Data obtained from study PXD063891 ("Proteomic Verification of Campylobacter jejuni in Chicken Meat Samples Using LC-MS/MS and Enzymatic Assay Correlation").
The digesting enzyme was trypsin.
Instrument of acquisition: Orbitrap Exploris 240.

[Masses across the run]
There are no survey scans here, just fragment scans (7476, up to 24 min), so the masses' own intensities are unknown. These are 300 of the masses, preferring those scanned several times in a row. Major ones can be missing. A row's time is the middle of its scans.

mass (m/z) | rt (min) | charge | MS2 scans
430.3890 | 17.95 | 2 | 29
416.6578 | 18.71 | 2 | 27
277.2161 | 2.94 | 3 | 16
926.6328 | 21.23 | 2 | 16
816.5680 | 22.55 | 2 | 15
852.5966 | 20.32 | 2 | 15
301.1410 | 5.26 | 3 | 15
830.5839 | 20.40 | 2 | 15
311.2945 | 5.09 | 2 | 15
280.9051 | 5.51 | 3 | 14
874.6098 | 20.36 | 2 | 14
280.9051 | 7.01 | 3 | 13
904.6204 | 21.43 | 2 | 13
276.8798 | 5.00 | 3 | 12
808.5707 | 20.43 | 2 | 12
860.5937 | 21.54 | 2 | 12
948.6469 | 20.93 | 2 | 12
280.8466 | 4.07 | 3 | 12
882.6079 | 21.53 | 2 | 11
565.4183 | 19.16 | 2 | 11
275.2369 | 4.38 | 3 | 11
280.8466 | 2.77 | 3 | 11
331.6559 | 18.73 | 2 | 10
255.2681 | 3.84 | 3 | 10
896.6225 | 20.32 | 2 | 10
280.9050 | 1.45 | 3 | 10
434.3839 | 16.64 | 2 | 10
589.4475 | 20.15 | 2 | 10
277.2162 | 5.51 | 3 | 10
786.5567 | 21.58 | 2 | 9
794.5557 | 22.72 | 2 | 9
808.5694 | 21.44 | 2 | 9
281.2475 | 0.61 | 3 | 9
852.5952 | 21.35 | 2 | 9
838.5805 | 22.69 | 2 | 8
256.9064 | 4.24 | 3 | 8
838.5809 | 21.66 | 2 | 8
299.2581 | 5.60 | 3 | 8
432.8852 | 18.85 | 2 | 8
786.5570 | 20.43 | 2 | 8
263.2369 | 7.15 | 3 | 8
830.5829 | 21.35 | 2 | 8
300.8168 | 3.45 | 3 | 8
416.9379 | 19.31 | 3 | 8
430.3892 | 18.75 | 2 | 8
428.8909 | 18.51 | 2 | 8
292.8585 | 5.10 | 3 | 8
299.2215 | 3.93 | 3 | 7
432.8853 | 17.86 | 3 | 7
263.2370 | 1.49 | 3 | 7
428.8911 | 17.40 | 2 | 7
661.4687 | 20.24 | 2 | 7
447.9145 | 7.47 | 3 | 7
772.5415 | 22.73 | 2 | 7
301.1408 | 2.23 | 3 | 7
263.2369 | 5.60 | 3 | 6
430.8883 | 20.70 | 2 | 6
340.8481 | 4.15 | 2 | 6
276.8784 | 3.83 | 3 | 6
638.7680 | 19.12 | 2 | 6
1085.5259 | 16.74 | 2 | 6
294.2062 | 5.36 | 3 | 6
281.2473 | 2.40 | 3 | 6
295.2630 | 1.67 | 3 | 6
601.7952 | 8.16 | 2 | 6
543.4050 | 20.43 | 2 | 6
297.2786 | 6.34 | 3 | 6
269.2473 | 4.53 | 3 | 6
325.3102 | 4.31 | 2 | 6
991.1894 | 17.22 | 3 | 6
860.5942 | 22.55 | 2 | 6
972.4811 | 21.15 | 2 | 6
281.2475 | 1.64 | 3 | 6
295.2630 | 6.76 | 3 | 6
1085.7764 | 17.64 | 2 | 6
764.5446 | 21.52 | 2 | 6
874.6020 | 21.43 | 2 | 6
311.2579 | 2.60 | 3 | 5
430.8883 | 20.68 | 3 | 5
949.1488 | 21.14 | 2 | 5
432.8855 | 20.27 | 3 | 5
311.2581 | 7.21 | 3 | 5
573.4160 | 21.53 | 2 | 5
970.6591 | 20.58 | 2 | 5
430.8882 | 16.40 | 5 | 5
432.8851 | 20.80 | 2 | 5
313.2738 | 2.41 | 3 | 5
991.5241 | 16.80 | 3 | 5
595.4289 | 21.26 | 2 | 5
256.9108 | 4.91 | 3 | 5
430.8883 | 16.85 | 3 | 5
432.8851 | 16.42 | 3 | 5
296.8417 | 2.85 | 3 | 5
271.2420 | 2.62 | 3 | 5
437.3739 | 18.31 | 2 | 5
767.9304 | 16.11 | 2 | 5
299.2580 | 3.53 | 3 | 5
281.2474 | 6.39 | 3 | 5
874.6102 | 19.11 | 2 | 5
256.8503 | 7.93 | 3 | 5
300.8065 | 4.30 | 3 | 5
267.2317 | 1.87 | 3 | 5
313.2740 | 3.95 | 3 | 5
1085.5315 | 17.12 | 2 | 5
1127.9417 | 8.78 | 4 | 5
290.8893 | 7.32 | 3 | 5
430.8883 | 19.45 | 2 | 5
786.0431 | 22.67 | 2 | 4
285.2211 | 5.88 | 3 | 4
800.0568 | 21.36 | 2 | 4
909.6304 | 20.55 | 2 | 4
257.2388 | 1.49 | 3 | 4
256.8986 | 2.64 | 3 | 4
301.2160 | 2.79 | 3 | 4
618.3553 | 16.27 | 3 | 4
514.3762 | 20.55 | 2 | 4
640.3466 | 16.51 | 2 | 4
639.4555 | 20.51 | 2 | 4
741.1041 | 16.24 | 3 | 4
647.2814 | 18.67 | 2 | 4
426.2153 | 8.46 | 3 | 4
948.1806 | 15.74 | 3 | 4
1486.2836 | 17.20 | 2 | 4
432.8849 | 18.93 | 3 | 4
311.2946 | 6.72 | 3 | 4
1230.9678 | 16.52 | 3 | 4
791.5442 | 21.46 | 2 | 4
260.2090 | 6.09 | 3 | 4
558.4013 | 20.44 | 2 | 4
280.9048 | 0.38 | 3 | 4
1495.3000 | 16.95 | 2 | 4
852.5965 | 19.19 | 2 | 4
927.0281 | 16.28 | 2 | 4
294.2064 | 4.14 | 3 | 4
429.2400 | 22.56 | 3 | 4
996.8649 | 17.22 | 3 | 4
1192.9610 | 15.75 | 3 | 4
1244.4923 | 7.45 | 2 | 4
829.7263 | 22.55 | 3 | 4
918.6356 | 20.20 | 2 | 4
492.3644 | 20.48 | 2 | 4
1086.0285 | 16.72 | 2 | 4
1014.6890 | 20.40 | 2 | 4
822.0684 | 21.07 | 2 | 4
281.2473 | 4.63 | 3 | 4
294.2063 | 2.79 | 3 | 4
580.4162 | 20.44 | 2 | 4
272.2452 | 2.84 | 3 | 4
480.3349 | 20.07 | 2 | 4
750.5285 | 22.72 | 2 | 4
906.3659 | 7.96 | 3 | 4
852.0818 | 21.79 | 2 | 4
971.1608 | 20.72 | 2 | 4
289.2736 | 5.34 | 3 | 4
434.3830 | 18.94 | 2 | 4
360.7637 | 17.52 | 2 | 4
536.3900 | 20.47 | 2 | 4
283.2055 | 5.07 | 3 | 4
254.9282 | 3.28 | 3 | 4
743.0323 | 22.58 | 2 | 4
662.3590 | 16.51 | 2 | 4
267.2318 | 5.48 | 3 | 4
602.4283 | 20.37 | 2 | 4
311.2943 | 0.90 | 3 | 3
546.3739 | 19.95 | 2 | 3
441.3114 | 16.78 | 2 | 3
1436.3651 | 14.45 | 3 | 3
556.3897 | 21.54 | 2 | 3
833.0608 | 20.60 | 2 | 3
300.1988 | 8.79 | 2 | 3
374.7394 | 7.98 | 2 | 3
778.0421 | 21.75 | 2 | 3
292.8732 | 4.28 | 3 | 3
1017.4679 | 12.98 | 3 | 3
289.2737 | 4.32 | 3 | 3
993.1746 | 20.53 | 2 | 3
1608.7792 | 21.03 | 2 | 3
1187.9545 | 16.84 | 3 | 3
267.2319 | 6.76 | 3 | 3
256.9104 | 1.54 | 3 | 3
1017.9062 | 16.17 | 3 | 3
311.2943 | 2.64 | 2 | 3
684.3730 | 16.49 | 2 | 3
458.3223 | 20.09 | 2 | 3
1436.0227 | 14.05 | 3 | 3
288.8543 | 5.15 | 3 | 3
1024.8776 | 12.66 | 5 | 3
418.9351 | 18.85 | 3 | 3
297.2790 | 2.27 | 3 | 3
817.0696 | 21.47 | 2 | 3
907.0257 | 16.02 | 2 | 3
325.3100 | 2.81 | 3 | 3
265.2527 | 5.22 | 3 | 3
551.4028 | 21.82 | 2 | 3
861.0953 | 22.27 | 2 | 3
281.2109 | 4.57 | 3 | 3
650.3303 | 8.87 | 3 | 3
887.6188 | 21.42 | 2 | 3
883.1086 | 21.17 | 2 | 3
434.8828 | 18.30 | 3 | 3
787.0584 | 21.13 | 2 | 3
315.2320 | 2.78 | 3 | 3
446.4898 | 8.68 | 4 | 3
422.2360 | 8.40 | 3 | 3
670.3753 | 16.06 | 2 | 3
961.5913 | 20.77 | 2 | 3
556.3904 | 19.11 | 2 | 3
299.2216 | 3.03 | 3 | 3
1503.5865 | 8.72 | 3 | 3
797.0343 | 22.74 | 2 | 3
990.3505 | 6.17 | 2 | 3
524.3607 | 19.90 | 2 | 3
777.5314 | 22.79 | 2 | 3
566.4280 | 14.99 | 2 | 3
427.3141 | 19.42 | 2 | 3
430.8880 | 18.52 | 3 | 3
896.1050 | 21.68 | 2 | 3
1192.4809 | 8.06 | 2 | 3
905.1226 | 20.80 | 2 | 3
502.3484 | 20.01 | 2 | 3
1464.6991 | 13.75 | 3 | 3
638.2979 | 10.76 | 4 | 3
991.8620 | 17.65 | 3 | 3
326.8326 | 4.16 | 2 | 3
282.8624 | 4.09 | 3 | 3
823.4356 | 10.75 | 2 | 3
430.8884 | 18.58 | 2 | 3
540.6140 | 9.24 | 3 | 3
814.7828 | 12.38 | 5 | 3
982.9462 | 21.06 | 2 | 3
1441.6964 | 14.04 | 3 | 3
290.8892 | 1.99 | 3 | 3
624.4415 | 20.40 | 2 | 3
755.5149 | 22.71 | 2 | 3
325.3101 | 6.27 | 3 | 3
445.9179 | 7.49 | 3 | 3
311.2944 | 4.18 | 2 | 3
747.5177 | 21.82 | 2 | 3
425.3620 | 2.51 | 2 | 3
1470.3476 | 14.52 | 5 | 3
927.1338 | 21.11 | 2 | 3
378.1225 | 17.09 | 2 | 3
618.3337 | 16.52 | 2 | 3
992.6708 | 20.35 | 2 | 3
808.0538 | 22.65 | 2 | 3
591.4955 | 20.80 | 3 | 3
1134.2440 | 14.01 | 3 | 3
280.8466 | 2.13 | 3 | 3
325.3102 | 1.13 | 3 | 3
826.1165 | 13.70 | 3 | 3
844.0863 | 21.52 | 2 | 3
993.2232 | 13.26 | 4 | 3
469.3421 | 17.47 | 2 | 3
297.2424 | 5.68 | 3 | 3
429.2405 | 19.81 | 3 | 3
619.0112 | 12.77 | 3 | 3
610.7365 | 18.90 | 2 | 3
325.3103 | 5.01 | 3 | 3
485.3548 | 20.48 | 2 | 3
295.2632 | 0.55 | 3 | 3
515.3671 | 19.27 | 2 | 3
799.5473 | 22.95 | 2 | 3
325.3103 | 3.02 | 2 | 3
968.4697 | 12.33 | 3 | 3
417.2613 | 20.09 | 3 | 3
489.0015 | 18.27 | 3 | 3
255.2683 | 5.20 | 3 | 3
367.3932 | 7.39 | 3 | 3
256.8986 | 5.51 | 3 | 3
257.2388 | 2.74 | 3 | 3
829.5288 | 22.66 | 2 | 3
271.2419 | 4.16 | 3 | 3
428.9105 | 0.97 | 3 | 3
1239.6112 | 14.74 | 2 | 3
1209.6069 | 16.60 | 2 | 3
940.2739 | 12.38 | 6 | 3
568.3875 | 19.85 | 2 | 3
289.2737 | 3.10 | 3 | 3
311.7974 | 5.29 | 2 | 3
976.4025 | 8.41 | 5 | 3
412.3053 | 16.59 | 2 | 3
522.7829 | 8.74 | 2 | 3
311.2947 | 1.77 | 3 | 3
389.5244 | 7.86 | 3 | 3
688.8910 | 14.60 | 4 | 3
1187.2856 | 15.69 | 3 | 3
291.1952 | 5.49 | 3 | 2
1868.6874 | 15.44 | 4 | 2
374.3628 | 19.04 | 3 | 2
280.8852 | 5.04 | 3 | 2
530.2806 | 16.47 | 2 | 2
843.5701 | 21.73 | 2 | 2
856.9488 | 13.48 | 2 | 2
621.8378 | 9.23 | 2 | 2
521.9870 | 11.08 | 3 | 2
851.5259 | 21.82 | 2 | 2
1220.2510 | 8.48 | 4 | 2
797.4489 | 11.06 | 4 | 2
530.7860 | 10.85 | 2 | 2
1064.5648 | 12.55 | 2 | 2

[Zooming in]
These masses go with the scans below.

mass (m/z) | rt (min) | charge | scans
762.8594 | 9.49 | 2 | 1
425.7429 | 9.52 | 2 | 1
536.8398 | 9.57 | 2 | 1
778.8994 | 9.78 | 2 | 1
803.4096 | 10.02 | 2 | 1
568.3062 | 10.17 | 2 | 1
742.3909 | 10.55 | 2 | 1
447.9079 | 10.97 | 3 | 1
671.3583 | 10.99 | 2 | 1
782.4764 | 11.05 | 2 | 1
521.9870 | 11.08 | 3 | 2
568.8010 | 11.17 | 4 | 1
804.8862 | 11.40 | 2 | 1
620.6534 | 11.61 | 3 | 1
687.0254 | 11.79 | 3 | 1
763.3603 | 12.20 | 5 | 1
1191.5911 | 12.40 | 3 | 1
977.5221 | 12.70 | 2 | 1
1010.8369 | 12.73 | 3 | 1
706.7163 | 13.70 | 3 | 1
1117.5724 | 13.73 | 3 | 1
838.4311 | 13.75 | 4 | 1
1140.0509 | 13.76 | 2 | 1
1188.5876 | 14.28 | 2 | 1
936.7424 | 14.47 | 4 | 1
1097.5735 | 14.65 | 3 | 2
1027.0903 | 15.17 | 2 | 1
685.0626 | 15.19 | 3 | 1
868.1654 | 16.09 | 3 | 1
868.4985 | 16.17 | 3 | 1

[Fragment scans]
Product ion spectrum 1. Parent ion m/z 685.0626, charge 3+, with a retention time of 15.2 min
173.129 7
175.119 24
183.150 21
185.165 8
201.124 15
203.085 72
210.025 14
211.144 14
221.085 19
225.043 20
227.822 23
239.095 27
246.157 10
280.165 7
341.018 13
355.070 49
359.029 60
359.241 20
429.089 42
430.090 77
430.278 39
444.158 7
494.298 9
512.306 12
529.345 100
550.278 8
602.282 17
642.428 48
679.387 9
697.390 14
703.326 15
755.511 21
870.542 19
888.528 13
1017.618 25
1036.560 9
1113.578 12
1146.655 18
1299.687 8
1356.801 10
Fragment matches: 175.119 -> y1+ | 246.157 -> y2+ | 359.241 -> y3+ | 430.278 -> y4+ | 529.345 -> y5+ | 642.428 -> y6+ | 755.511 -> y7+ | 870.542 -> y8+ | 1017.618 -> y9+ | 1146.655 -> y10+ | 1356.801 -> y12+ | 697.390 -> b8+ | 1036.560 -> b11+ | 679.387 -> prec-NH3+++ | 512.306 -> PISLT internal | 602.282 -> PLEFD internal
Match: GGAPISLTPLEFDLLVALAR
Est. probability: 99%

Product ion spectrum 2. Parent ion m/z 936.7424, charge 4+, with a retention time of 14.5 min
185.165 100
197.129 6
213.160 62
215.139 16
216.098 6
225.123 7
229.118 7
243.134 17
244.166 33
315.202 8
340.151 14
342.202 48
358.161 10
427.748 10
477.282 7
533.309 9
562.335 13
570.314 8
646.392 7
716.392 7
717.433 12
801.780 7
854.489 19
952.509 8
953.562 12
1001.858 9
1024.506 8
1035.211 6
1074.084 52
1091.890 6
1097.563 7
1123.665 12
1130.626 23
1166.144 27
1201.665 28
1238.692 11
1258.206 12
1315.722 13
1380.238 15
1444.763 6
Fragment matches: 244.166 -> y2+ | 315.202 -> y3+ | 533.309 -> y5+ | 646.392 -> y6+ | 717.433 -> y7+ | 854.489 -> y8+ | 427.748 -> y8++ | 953.562 -> y9+ | 477.282 -> y9++ | 1123.665 -> y11+ | 562.335 -> y11++ | 1238.692 -> y12+ | 1074.084 -> y20++ | 716.392 -> y20+++ | 1130.626 -> y21++ | 1166.144 -> y22++ | 1201.665 -> y23++ | 1258.206 -> y24++ | 1315.722 -> y25++ | 1380.238 -> y26++ | 1444.763 -> y27++ | 1035.211 -> y29+++ | 213.160 -> b2+ | 342.202 -> b3+ | 570.314 -> b5+ | 185.165 -> a2+ | 215.139 -> IE-CO internal | 216.098 -> TN internal | 225.123 -> IE-H2O internal | 229.118 -> LD internal | 243.134 -> IE internal | 340.151 -> ELD-H2O internal | 358.161 -> ELD internal
Match: VIELDATNEEDLAALPERLEGNIDGIVHAIAFAPK
Est. probability: 99%

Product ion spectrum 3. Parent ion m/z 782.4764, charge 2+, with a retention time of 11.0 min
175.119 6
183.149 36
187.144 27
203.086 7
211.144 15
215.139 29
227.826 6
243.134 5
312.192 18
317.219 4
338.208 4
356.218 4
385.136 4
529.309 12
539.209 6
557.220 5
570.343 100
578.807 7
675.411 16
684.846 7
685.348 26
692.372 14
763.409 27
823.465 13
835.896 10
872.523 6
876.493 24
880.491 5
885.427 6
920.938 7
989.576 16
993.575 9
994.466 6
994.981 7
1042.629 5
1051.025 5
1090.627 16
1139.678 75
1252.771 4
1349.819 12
Fragment matches: 317.219 -> y3+ | 872.523 -> y8+ | 1042.629 -> y10+ | 1139.678 -> y11+ | 570.343 -> y11++ | 1252.771 -> y12+ | 1349.819 -> y13+ | 675.411 -> y13++ | 215.139 -> b2+ | 312.192 -> b3+ | 187.144 -> a2+ | 183.149 -> LP-CO internal | 211.144 -> LP internal
Match: TLPIPGLKENAIGLK
Est. probability: 90%

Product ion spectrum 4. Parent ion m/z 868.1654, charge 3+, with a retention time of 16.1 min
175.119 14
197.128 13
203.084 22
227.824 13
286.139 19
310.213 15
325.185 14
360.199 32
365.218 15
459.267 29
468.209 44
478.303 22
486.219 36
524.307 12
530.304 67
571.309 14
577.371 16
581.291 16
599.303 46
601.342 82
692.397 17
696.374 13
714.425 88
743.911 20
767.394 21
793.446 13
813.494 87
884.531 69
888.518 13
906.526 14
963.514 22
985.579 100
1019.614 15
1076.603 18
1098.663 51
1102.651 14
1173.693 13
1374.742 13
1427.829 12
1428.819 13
Fragment matches: 175.119 -> y1+ | 360.199 -> y3+ | 459.267 -> y4+ | 530.304 -> y5+ | 601.342 -> y6+ | 714.425 -> y7+ | 813.494 -> y8+ | 884.531 -> y9+ | 985.579 -> y10+ | 1098.663 -> y11+ | 1427.829 -> y14+ | 486.219 -> b5+ | 599.303 -> b6+ | 767.394 -> b8+ | 963.514 -> b10+ | 1076.603 -> b11+ | 468.209 -> b5-H2O+ | 581.291 -> b6-H2O+ | 571.309 -> a6+ | 197.128 -> PV internal | 286.139 -> GLD internal | 310.213 -> PVI internal | 365.218 -> PAPV internal | 478.303 -> PAPVI internal | 524.307 -> PVIVD internal | 577.371 -> PAPVIV internal
Match: EAGLDLPAPVIVDTLLTAVIAAVGQR
Est. probability: 99%

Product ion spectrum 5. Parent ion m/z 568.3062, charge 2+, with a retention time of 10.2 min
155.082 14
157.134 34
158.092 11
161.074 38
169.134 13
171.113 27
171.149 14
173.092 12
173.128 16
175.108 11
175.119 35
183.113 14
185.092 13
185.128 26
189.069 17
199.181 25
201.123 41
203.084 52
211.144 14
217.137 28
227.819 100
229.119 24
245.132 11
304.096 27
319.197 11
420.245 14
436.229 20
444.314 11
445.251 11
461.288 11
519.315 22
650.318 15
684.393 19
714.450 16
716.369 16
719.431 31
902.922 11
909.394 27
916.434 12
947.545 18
Fragment matches: 319.197 -> y3+ | 420.245 -> y4+ | 519.315 -> y5+ | 719.431 -> y7+ | 947.545 -> y9+ | 189.069 -> b2+ | 304.096 -> b3+ | 716.369 -> b7+ | 201.123 -> y2-NH3+ | 161.074 -> a2+
Match: GMDITVVTTAK
Est. probability: 99%

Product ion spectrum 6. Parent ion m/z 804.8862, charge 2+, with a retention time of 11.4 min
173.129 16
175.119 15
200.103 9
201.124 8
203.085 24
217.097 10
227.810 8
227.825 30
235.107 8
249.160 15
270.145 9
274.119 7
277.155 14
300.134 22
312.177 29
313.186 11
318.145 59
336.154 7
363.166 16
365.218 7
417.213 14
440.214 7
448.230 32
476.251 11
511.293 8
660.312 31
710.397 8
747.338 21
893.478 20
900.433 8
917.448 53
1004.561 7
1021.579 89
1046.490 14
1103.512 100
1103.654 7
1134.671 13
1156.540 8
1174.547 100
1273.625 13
Fragment matches: 175.119 -> y1+ | 448.230 -> y3+ | 660.312 -> y5+ | 747.338 -> y6+ | 917.448 -> y8+ | 1046.490 -> y9+ | 1103.512 -> y10+ | 1174.547 -> y11+ | 1273.625 -> y12+ | 235.107 -> b2+ | 336.154 -> b3+ | 1156.540 -> y11-H2O+ | 217.097 -> b2-H2O+ | 318.145 -> b3-H2O+ | 417.213 -> b4-H2O+ | 173.129 -> TV-CO internal | 201.124 -> TV internal | 274.119 -> SW internal
Match: FSTVAGELGSPDSWR
Est. probability: 99%

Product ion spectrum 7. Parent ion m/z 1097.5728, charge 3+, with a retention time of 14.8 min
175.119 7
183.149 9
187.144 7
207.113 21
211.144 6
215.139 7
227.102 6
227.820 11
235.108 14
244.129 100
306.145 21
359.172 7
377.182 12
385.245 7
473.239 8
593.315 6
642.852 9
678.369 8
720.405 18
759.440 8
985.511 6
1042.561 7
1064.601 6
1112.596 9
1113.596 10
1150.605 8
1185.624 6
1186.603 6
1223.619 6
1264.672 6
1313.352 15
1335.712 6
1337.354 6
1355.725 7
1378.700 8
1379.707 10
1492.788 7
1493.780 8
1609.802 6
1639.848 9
Fragment matches: 1150.605 -> y10+ | 1335.712 -> y12+ | 1493.780 -> y14+ | 1185.624 -> b11+ | 593.315 -> b11++ | 642.852 -> b12++ | 1355.725 -> b13+ | 678.369 -> b13++
Match: EYVDGRGVPVLVAVEVDASGQAWQLALSYAK
Est. probability: 60%
Other contenders: anything else 40%

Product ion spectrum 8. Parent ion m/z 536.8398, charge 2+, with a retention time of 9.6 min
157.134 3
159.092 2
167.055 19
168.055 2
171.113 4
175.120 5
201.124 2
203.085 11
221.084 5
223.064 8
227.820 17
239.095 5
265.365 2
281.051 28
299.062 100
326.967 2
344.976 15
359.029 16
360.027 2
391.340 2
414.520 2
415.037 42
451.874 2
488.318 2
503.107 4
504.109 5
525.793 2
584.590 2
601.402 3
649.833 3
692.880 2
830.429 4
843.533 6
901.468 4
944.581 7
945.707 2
Fragment matches: 175.120 -> y1+ | 488.318 -> y4+ | 601.402 -> y5+ | 843.533 -> y7+ | 944.581 -> y8+
Match: KTEILTVIR
Est. probability: 90%

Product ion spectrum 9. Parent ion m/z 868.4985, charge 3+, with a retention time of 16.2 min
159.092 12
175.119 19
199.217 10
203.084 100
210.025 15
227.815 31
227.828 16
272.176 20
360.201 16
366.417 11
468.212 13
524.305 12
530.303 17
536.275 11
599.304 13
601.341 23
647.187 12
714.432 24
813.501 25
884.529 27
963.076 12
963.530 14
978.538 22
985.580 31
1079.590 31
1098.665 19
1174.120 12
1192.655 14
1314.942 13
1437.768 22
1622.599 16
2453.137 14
Fragment matches: 175.119 -> y1+ | 360.201 -> y3+ | 530.303 -> y5+ | 601.341 -> y6+ | 714.432 -> y7+ | 813.501 -> y8+ | 884.529 -> y9+ | 985.580 -> y10+ | 1098.665 -> y11+ | 599.304 -> b6+ | 963.530 -> b10+ | 468.212 -> b5-H2O+ | 524.305 -> PVIVD internal
Match: EAGLDLPAPVIVDTLLTAVIAAVGQR via the M+1 peak
Est. probability: 90%

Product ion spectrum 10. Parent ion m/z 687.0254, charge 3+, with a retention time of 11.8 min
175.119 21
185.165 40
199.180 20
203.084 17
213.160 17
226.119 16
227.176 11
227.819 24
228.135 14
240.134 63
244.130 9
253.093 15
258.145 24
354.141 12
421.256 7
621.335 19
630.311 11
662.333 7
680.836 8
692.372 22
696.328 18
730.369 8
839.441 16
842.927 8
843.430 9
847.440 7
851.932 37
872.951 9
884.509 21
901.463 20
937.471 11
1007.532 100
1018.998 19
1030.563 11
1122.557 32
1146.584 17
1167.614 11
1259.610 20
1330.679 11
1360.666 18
Fragment matches: 175.119 -> y1+ | 421.256 -> y3+ | 621.335 -> y5+ | 692.372 -> y6+ | 839.441 -> y7+ | 1007.532 -> y9+ | 1122.557 -> y10+ | 1259.610 -> y11+ | 630.311 -> y11++ | 1360.666 -> y12+ | 680.836 -> y12++ | 730.369 -> y13++ | 851.932 -> y16++ | 901.463 -> y17++ | 258.145 -> b3+ | 842.927 -> y16-H2O++ | 240.134 -> b3-H2O+ | 185.165 -> LV-CO internal | 213.160 -> LV internal | 226.119 -> VGS-H2O internal | 244.130 -> VGS internal | 253.093 -> HD internal | 354.141 -> THD internal | 843.430 -> y16-H2O++ isotope
Match: GSLVGSVVTHDPAFAAEFVR
Est. probability: 99%

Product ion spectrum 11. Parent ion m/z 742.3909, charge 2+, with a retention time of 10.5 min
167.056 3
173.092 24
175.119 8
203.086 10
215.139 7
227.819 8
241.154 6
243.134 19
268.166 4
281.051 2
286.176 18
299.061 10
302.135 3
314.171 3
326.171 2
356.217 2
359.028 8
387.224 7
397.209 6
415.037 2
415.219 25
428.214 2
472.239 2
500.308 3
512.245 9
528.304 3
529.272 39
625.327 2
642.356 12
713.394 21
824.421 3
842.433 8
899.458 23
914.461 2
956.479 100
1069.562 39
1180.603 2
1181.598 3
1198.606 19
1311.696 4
Fragment matches: 175.119 -> y1+ | 529.272 -> y4+ | 713.394 -> y6+ | 899.458 -> y8+ | 956.479 -> y9+ | 1069.562 -> y10+ | 1198.606 -> y11+ | 1311.696 -> y12+ | 173.092 -> b2+ | 286.176 -> b3+ | 415.219 -> b4+ | 528.304 -> b5+ | 842.433 -> b9+ | 512.245 -> y4-NH3+ | 625.327 -> y5-NH3+ | 268.166 -> b3-H2O+ | 397.209 -> b4-H2O+ | 824.421 -> b9-H2O+ | 387.224 -> a4+ | 500.308 -> a5+ | 215.139 -> LE-CO internal | 243.134 -> LE internal | 314.171 -> ALE internal | 356.217 -> LEI internal
Match: TALEIGGEALPQER
Est. probability: 99%

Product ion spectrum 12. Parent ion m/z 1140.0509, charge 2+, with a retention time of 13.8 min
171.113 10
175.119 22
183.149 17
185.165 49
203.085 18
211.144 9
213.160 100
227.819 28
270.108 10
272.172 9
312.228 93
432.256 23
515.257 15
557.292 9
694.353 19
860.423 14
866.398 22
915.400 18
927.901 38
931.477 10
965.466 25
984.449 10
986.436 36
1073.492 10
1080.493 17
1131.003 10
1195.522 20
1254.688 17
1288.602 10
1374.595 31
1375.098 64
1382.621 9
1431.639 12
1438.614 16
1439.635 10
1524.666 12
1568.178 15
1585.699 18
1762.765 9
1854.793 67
Fragment matches: 175.119 -> y1+ | 432.256 -> y4+ | 694.353 -> y6+ | 866.398 -> y8+ | 965.466 -> y9+ | 1080.493 -> y10+ | 1195.522 -> y11+ | 1438.614 -> y13+ | 1585.699 -> y14+ | 1854.793 -> y17+ | 927.901 -> y17++ | 984.449 -> y18++ | 213.160 -> b2+ | 312.228 -> b3+ | 185.165 -> a2+ | 171.113 -> VA internal | 183.149 -> IP-CO internal | 211.144 -> IP internal | 270.108 -> PGD internal
Match: VIVIPGDFGWDDVGDFDSVAR
Est. probability: 99%

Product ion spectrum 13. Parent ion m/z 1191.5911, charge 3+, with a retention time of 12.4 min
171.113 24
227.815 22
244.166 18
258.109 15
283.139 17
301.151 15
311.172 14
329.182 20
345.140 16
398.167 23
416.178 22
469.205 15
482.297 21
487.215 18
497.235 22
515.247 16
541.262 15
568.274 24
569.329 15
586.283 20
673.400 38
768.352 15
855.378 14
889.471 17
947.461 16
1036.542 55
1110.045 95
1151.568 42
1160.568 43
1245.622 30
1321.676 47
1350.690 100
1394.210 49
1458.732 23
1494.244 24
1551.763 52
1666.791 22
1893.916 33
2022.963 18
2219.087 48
Fragment matches: 673.400 -> y5+ | 889.471 -> y7+ | 1036.542 -> y8+ | 1151.568 -> y9+ | 1321.676 -> y11+ | 1551.763 -> y13+ | 1666.791 -> y14+ | 1893.916 -> y17+ | 947.461 -> y17++ | 2022.963 -> y18+ | 2219.087 -> y20+ | 1110.045 -> y20++ | 1160.568 -> y21++ | 1245.622 -> y23++ | 1350.690 -> y25++ | 1394.210 -> y26++ | 1458.732 -> y27++ | 1494.244 -> y28++ | 171.113 -> b2+ | 329.182 -> b4+ | 515.247 -> b6+ | 586.283 -> b7+ | 311.172 -> b4-H2O+ | 497.235 -> b6-H2O+ | 568.274 -> b7-H2O+ | 768.352 -> b9-H2O+ | 855.378 -> b10-H2O+ | 258.109 -> EQ internal | 301.151 -> AGTA internal | 345.140 -> GTAD internal | 482.297 -> PLGLT internal
Match: VAGTADAAESPLGLTPVEGGLDTEGLDFTDEQLRK
Est. probability: 99%

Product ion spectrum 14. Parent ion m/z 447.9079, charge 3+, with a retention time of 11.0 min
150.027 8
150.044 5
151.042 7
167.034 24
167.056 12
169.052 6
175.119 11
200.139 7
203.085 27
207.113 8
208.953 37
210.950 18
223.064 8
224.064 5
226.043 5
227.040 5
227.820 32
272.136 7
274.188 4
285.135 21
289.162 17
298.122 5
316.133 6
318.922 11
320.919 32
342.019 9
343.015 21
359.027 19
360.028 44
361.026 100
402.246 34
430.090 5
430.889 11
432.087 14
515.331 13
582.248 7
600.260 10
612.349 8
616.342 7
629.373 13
Fragment matches: 175.119 -> y1+ | 289.162 -> y2+ | 402.246 -> y3+ | 515.331 -> y4+ | 629.373 -> y5+ | 285.135 -> b2+ | 600.260 -> b5+ | 272.136 -> y2-NH3+ | 612.349 -> y5-NH3+ | 582.248 -> b5-H2O+ | 298.122 -> PMS-H2O internal | 316.133 -> PMS internal
Match: FHPMSLNILNR
Est. probability: 99%

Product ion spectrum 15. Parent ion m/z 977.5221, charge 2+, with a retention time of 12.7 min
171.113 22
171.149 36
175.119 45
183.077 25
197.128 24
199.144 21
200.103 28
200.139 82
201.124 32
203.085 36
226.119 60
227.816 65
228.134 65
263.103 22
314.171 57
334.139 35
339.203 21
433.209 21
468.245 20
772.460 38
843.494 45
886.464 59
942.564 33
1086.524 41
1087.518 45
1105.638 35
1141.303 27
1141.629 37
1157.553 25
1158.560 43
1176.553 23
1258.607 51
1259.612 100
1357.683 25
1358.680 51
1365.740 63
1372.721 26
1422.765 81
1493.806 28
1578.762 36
Fragment matches: 772.460 -> y7+ | 843.494 -> y8+ | 942.564 -> y9+ | 1105.638 -> y10+ | 1365.740 -> y12+ | 1422.765 -> y13+ | 1493.806 -> y14+ | 199.144 -> b2+ | 314.171 -> b3+ | 1578.762 -> b15-NH3+ | 171.149 -> a2+ | 226.119 -> AGP internal | 228.134 -> VAG internal | 334.139 -> DFA internal | 433.209 -> VDFA internal
Match: VVDFAGPYYVAGQDLLVK
Est. probability: 99%

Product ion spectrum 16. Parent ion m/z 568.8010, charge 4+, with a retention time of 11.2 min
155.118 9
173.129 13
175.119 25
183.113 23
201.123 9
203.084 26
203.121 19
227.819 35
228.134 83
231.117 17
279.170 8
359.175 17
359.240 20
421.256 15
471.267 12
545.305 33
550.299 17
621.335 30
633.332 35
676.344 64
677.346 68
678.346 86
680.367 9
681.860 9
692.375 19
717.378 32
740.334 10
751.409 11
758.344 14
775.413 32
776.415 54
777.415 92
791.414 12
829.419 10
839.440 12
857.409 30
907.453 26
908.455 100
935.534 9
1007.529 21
Against scan 10, the neutral mass is about 213.12 Da heavier. Shared peaks include that scan's y1+, y3+, y5+, y6+, y7+ and y9+. Shifted by that mass: scan 10's b3+ to 471.267 (b5+ here).
Fragment matches: 175.119 -> y1+ | 421.256 -> y3+ | 550.299 -> y4+ | 621.335 -> y5+ | 692.375 -> y6+ | 839.440 -> y7+ | 1007.529 -> y9+ | 471.267 -> b5+ | 633.332 -> b13++ | 681.860 -> b14++ | 717.378 -> b15++
Match: GRGSLVGSVVTHDPAFAAEFVR
Est. probability: 90%
Likely interfering peptide: GAVMVMADLAR, 2+, precursor 567.29. Ions: 228.134 -> b3+ | 359.175 -> b4+ | 359.240 -> y3+ | 545.305 -> y5+ | 676.344 -> y6+ | 775.413 -> y7+

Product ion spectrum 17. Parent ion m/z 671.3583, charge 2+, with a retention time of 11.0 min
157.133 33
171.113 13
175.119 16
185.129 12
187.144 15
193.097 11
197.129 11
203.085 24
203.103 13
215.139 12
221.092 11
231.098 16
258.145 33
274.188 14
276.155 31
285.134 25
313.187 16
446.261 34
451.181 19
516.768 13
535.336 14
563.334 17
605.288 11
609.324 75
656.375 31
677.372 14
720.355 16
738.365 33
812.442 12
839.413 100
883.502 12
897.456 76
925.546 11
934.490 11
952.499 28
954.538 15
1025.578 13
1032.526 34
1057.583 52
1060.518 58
Fragment matches: 175.119 -> y1+ | 1057.583 -> y9+ | 285.134 -> b2+
Match: FHPMSLNILNR
Est. probability: 60%
Other contenders: anything else 40%
Likely interfering peptide: AVFAAQVPEAALR, 2+, precursor 671.88. Ions: 171.113 -> b2+ | 656.375 -> y6+ | 883.502 -> y8+ | 954.538 -> y9+ | 1025.578 -> y10+

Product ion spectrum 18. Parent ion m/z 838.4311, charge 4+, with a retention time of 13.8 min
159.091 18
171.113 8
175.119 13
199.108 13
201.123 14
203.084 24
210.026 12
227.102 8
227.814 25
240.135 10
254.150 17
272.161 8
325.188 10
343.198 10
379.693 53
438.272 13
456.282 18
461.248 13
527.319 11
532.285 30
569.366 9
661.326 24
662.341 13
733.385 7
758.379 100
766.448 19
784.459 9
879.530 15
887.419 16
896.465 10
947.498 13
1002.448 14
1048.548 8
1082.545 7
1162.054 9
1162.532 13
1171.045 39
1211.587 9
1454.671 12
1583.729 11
Fragment matches: 175.119 -> y1+ | 461.248 -> y4+ | 532.285 -> y5+ | 661.326 -> y6+ | 758.379 -> y7+ | 379.693 -> y7++ | 887.419 -> y8+ | 1002.448 -> y9+ | 1171.045 -> y21++ | 201.123 -> b2+ | 272.161 -> b3+ | 456.282 -> b5+ | 569.366 -> b6+ | 784.459 -> b9+ | 1162.532 -> y21-NH3++ | 254.150 -> b3-H2O+ | 438.272 -> b5-H2O+ | 766.448 -> b9-H2O+ | 879.530 -> b10-H2O+ | 171.113 -> PT-CO internal | 199.108 -> PT internal | 227.102 -> EP internal | 343.198 -> SALA internal | 159.091 -> Imm-W
Match: LSALALAGSLIPTTIAGHAFWEQDEPEASAQR
Est. probability: 90%

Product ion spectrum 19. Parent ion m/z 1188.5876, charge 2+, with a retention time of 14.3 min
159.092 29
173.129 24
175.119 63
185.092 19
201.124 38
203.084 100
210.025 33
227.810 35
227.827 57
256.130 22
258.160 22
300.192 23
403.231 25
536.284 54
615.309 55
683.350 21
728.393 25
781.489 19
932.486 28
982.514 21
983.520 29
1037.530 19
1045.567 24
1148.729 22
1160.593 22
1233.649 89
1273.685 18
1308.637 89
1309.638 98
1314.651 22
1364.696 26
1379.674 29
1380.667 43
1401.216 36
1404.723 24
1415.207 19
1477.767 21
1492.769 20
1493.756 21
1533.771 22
Fragment matches: 175.119 -> y1+ | 403.231 -> y3+ | 615.309 -> y5+ | 932.486 -> y8+ | 1045.567 -> y9+ | 1160.593 -> y10+ | 1273.685 -> y11+ | 1404.723 -> y12+ | 1533.771 -> y13+ | 201.124 -> b2+ | 300.192 -> b3+ | 728.393 -> b7+ | 173.129 -> a2+
Match: TVVLDEADEMLDLGFLPDVER
Est. probability: 99%

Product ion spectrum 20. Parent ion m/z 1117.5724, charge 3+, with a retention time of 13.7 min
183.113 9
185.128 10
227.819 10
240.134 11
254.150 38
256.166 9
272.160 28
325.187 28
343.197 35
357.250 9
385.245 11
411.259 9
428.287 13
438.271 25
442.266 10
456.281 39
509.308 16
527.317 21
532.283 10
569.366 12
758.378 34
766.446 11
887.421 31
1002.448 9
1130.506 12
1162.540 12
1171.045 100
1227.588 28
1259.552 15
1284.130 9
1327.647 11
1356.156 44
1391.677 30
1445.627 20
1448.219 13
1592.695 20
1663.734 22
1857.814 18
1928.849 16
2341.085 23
Same neutral mass as scan 18, at another charge and at about the same time. Shared peaks include scan 18's b3+, b5+, b6+, y5+, y7+, y8+, y9+ and y21++.
Fragment matches: 532.283 -> y5+ | 758.378 -> y7+ | 887.421 -> y8+ | 1002.448 -> y9+ | 1130.506 -> y10+ | 1259.552 -> y11+ | 1445.627 -> y12+ | 1592.695 -> y13+ | 1663.734 -> y14+ | 1857.814 -> y16+ | 1928.849 -> y17+ | 2341.085 -> y21+ | 1171.045 -> y21++ | 1227.588 -> y22++ | 1284.130 -> y23++ | 1327.647 -> y24++ | 1356.156 -> y25++ | 1391.677 -> y26++ | 1448.219 -> y27++ | 272.160 -> b3+ | 385.245 -> b4+ | 456.281 -> b5+ | 569.366 -> b6+ | 1162.540 -> y21-NH3++ | 183.113 -> b2-H2O+ | 254.150 -> b3-H2O+ | 438.271 -> b5-H2O+ | 766.446 -> b9-H2O+ | 357.250 -> a4+ | 428.287 -> a5+ | 185.128 -> AL internal | 256.166 -> ALA internal | 343.197 -> SALA internal | 411.259 -> SLIP internal
Match: LSALALAGSLIPTTIAGHAFWEQDEPEASAQR
Est. probability: 99%

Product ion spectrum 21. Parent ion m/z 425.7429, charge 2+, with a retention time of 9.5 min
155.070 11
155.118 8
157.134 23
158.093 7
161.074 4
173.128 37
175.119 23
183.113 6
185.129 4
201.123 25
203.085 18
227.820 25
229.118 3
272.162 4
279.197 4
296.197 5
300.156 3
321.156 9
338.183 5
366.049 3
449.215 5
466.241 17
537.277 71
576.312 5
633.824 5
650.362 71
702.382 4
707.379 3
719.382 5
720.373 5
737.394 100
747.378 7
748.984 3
Fragment matches: 175.119 -> y1+ | 338.183 -> y2+ | 466.241 -> y3+ | 537.277 -> y4+ | 650.362 -> y5+ | 737.394 -> y6+ | 201.123 -> b2+ | 158.093 -> y1-NH3+ | 321.156 -> y2-NH3+ | 449.215 -> y3-NH3+ | 719.382 -> y6-H2O+ | 720.373 -> y6-NH3+ | 183.113 -> b2-H2O+ | 296.197 -> b3-H2O+ | 173.128 -> a2+ | 157.134 -> LA-CO internal | 185.129 -> LA internal | 272.162 -> SLA internal
Match: LSLAQYR
Est. probability: 99%

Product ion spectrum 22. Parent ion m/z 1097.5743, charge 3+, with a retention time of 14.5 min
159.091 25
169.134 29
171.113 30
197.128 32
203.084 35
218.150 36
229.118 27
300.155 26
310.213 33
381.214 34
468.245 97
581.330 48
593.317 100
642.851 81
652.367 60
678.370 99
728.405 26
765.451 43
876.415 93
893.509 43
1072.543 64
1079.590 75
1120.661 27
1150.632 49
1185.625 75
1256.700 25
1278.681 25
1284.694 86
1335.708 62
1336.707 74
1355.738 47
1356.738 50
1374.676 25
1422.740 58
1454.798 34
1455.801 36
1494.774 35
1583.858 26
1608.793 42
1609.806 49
Fragment matches: 218.150 -> y2+ | 381.214 -> y3+ | 468.245 -> y4+ | 581.330 -> y5+ | 652.367 -> y6+ | 765.451 -> y7+ | 893.509 -> y8+ | 1079.590 -> y9+ | 1150.632 -> y10+ | 1278.681 -> y11+ | 1335.708 -> y12+ | 1422.740 -> y13+ | 1608.793 -> y15+ | 876.415 -> b8+ | 1072.543 -> b10+ | 1185.625 -> b11+ | 593.317 -> b11++ | 1284.694 -> b12+ | 642.851 -> b12++ | 1355.738 -> b13+ | 678.370 -> b13++ | 1454.798 -> b14+ | 1583.858 -> b15+ | 1256.700 -> a12+ | 169.134 -> VP-CO internal | 171.113 -> VA internal | 197.128 -> VP internal | 229.118 -> VE internal | 300.155 -> AVE internal | 310.213 -> PVL internal | 159.091 -> Imm-W | 1336.707 -> y12+ isotope | 1356.738 -> b13+ isotope | 1455.801 -> b14+ isotope | 1609.806 -> y15+ isotope
Match: EYVDGRGVPVLVAVEVDASGQAWQLALSYAK
Est. probability: 99%

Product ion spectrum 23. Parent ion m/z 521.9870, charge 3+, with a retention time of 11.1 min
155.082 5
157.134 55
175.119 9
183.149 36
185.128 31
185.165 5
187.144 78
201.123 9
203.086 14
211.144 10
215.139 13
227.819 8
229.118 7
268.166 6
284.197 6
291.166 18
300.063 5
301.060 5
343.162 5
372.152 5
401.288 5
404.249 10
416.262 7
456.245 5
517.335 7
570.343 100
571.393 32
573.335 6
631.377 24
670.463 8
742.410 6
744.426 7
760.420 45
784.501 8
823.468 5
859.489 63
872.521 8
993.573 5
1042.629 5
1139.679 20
Same neutral mass as scan 3, in a different charge state and at about the same time. Recurring here: that scan's b2+, y8+, y10+, y11+ and y11++.
Fragment matches: 744.426 -> y7+ | 872.521 -> y8+ | 1042.629 -> y10+ | 1139.679 -> y11+ | 570.343 -> y11++ | 215.139 -> b2+ | 187.144 -> a2+ | 284.197 -> a3+ | 268.166 -> IPG internal
Match: TLPIPGLKENAIGLK
Est. probability: 90%
Likely interfering peptide: AGENVGLLLR, 2+, precursor 521.31. Ions: 175.119 -> y1+ | 372.152 -> b4+ | 401.288 -> y3+ | 571.393 -> y5+ | 670.463 -> y6+ | 784.501 -> y7+

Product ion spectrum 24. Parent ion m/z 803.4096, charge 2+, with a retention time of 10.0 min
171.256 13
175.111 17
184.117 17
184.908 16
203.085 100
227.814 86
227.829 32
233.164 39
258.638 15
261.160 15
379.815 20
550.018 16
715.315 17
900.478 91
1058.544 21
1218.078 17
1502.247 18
Fragment matches: 900.478 -> y8+ | 1058.544 -> y10+ | 261.160 -> b2+ | 233.164 -> a2+
Match: FLTDASAPIEQNTAK
Est. probability: 60%
Other contenders: anything else 40%

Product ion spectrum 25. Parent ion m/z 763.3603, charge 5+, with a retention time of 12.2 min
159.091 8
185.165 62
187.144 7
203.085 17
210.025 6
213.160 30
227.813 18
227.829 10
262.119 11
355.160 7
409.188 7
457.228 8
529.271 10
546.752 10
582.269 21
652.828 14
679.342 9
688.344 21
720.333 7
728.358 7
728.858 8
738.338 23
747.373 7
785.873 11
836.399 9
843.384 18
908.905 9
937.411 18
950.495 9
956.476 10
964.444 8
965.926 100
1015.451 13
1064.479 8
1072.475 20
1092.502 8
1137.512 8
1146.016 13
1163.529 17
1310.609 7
Fragment matches: 728.358 -> y11++ | 785.873 -> y12++ | 843.384 -> y13++ | 908.905 -> y14++ | 937.411 -> y15++ | 965.926 -> y16++ | 1015.451 -> y17++ | 1072.475 -> y18++ | 1146.016 -> y19++ | 213.160 -> b2+ | 950.495 -> b9+ | 652.828 -> b12++ | 688.344 -> b13++ | 1137.512 -> b30+++ | 679.342 -> b13-H2O++ | 185.165 -> a2+ | 262.119 -> FN internal | 355.160 -> PEQ internal | 409.188 -> FFN internal | 720.333 -> PEQAFF internal | 728.858 -> y11++ isotope
Match: IVSGEVDHIPEQAFFNVGGMDDVMRNYEEMQKK
Est. probability: 90%

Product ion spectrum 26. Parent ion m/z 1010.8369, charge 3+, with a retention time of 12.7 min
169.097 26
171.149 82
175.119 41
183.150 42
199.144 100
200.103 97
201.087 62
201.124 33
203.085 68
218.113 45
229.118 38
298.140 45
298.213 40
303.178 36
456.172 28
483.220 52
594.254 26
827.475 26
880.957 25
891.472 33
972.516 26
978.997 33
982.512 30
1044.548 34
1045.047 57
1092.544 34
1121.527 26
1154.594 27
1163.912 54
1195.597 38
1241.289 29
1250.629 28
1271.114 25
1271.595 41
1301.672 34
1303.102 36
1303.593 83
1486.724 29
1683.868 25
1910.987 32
Fragment matches: 218.113 -> y2+ | 1250.629 -> y24++ | 1683.868 -> b17+ | 1910.987 -> b19+ | 200.103 -> y2-H2O+ | 201.087 -> y2-NH3+
Match: GSGESIQLAFHGPGFVVVQPAENAVYSAQA
Est. probability: 60%
Other contenders: anything else 40%

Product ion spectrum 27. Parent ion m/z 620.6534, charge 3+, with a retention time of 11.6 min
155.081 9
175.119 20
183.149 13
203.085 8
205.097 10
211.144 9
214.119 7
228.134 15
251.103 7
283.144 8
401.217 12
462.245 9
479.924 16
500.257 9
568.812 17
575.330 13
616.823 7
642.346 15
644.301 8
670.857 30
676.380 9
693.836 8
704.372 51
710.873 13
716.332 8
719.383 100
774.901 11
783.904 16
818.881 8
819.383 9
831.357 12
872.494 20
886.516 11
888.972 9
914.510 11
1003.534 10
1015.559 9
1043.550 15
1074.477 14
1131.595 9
Fragment matches: 175.119 -> y1+ | 872.494 -> y8+ | 1003.534 -> y9+ | 1131.595 -> y11+ | 616.823 -> y12++ | 205.097 -> b2+
Match: FGLYFTGAMGAEAIQKR
Est. probability: 90%

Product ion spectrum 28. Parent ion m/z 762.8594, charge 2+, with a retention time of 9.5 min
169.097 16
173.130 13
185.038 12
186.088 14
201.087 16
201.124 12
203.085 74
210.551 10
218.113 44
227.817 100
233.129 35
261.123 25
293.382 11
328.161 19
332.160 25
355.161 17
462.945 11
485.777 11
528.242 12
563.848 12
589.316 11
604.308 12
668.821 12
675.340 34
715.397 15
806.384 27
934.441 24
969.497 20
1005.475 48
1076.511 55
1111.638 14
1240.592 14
Fragment matches: 604.308 -> y6+ | 675.340 -> y7+ | 806.384 -> y8+ | 934.441 -> y9+ | 1005.475 -> y10+ | 1076.511 -> y11+ | 668.821 -> y13++ | 332.160 -> PYA internal
Match: STPYAAQMAAESAAR
Est. probability: 99%

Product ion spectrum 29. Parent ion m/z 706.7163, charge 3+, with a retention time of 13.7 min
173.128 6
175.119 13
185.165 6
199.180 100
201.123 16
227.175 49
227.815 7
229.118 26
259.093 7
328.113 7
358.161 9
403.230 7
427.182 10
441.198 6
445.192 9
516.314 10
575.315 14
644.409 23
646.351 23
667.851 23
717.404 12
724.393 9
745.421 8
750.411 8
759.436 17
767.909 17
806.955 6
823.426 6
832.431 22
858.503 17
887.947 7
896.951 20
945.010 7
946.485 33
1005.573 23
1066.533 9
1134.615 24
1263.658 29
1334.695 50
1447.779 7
Fragment matches: 175.119 -> y1+ | 403.230 -> y3+ | 516.314 -> y4+ | 644.409 -> y5+ | 759.436 -> y6+ | 858.503 -> y7+ | 1005.573 -> y8+ | 1134.615 -> y9+ | 1263.658 -> y10+ | 1334.695 -> y11+ | 667.851 -> y11++ | 1447.779 -> y12+ | 724.393 -> y12++ | 767.909 -> y13++ | 832.431 -> y14++ | 896.951 -> y15++ | 946.485 -> y16++ | 227.175 -> b2+ | 823.426 -> y14-H2O++ | 887.947 -> y15-H2O++ | 199.180 -> a2+ | 173.128 -> SI-CO internal | 201.123 -> SI internal | 229.118 -> VE internal | 259.093 -> EE internal | 358.161 -> VEE internal | 445.192 -> VEES internal
Match: LIVEESIAEEFVDKLVER
Est. probability: 99%

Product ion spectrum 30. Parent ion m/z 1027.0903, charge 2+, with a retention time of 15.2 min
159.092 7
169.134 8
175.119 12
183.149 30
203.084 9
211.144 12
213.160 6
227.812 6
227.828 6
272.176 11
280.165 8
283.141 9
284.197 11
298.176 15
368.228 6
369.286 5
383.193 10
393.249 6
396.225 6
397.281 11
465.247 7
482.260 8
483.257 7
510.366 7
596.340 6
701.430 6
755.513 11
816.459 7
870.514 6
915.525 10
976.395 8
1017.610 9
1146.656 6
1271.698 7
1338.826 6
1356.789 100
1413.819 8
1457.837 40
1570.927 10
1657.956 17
The same neutral mass as scan 1, at another charge and at about the same time. The peaks in common include scan 1's y1+, y7+, y9+, y10+ and y12+.
Fragment matches: 175.119 -> y1+ | 755.513 -> y7+ | 1017.610 -> y9+ | 1146.656 -> y10+ | 1356.789 -> y12+ | 1457.837 -> y13+ | 1570.927 -> y14+ | 1657.956 -> y15+ | 283.141 -> b4+ | 396.225 -> b5+ | 483.257 -> b6+ | 596.340 -> b7+ | 465.247 -> b6-H2O+ | 368.228 -> a5+ | 183.149 -> PI-CO internal | 211.144 -> PI internal | 213.160 -> LV internal | 280.165 -> PIS-H2O internal | 284.197 -> LVA internal | 298.176 -> PIS internal | 397.281 -> LLVA internal
Match: GGAPISLTPLEFDLLVALAR
Est. probability: 90%

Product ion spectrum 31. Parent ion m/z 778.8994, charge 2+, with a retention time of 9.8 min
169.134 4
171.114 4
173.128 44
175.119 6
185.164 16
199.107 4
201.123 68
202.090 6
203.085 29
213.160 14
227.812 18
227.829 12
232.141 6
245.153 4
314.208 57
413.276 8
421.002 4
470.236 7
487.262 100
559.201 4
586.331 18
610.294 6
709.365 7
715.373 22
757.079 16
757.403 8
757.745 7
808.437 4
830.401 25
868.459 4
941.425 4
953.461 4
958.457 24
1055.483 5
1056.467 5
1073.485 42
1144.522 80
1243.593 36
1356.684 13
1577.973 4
Fragment matches: 175.119 -> y1+ | 232.141 -> y2+ | 487.262 -> y5+ | 586.331 -> y6+ | 715.373 -> y7+ | 830.401 -> y8+ | 958.457 -> y9+ | 1073.485 -> y10+ | 1144.522 -> y11+ | 1243.593 -> y12+ | 1356.684 -> y13+ | 201.123 -> b2+ | 314.208 -> b3+ | 413.276 -> b4+ | 470.236 -> y5-NH3+ | 941.425 -> y9-NH3+ | 1055.483 -> y10-H2O+ | 1056.467 -> y10-NH3+ | 953.461 -> b9-H2O+ | 173.128 -> a2+ | 171.114 -> VA internal | 185.164 -> VL-CO internal | 213.160 -> VL internal
Match: TVLVADQDEVPGTGR
Est. probability: 99%

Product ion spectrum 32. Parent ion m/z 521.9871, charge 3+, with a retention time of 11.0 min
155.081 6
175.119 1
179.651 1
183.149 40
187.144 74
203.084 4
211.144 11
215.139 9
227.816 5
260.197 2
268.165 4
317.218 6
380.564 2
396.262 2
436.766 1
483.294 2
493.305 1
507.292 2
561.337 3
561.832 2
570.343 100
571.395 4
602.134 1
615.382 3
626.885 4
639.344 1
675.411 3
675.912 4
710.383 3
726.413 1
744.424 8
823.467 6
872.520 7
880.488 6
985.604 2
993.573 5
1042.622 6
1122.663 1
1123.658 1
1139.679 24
Same precursor as scan 23 and at about the same time. Shared peaks include that scan's b2+, y7+, y8+, y10+, y11+ and y11++.
Fragment matches: 260.197 -> y2+ | 317.218 -> y3+ | 615.382 -> y6+ | 744.424 -> y7+ | 872.520 -> y8+ | 436.766 -> y8++ | 985.604 -> y9+ | 493.305 -> y9++ | 1042.622 -> y10+ | 1139.679 -> y11+ | 570.343 -> y11++ | 626.885 -> y12++ | 675.411 -> y13++ | 215.139 -> b2+ | 726.413 -> y7-H2O+ | 561.832 -> y11-NH3++ | 561.337 -> b6-H2O+ | 187.144 -> a2+ | 155.081 -> PG internal | 183.149 -> LP-CO internal | 211.144 -> LP internal | 268.165 -> IPG internal | 396.262 -> PGLK internal | 639.344 -> PGLKEN internal | 675.912 -> y13++ isotope
Match: TLPIPGLKENAIGLK
Est. probability: 99%

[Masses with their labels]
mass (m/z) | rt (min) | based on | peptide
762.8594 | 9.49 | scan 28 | STPYAAQMAAESAAR
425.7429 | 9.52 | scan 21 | LSLAQYR
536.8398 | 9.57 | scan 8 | KTEILTVIR
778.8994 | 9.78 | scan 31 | TVLVADQDEVPGTGR
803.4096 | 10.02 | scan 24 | FLTDASAPIEQNTAK (uncertain)
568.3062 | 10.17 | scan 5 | GMDITVVTTAK
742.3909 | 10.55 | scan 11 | TALEIGGEALPQER
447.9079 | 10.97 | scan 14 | FHPMSLNILNR
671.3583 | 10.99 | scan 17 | FHPMSLNILNR (uncertain)
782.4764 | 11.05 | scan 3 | TLPIPGLKENAIGLK
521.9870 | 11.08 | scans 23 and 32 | TLPIPGLKENAIGLK
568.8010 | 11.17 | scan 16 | GRGSLVGSVVTHDPAFAAEFVR
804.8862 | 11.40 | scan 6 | FSTVAGELGSPDSWR
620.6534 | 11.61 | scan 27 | FGLYFTGAMGAEAIQKR
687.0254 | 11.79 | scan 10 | GSLVGSVVTHDPAFAAEFVR
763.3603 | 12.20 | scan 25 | IVSGEVDHIPEQAFFNVGGMDDVMRNYEEMQKK
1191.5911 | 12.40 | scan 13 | VAGTADAAESPLGLTPVEGGLDTEGLDFTDEQLRK
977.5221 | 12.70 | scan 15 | VVDFAGPYYVAGQDLLVK
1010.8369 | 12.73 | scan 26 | GSGESIQLAFHGPGFVVVQPAENAVYSAQA (uncertain)
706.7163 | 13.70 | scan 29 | LIVEESIAEEFVDKLVER
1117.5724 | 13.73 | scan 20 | LSALALAGSLIPTTIAGHAFWEQDEPEASAQR
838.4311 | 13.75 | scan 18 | LSALALAGSLIPTTIAGHAFWEQDEPEASAQR
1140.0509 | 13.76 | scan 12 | VIVIPGDFGWDDVGDFDSVAR
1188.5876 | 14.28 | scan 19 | TVVLDEADEMLDLGFLPDVER
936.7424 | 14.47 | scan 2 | VIELDATNEEDLAALPERLEGNIDGIVHAIAFAPK
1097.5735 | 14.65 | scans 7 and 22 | EYVDGRGVPVLVAVEVDASGQAWQLALSYAK
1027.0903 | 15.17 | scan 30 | GGAPISLTPLEFDLLVALAR
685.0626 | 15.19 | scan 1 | GGAPISLTPLEFDLLVALAR
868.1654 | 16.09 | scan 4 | EAGLDLPAPVIVDTLLTAVIAAVGQR
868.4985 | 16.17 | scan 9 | EAGLDLPAPVIVDTLLTAVIAAVGQR via the M+1 peak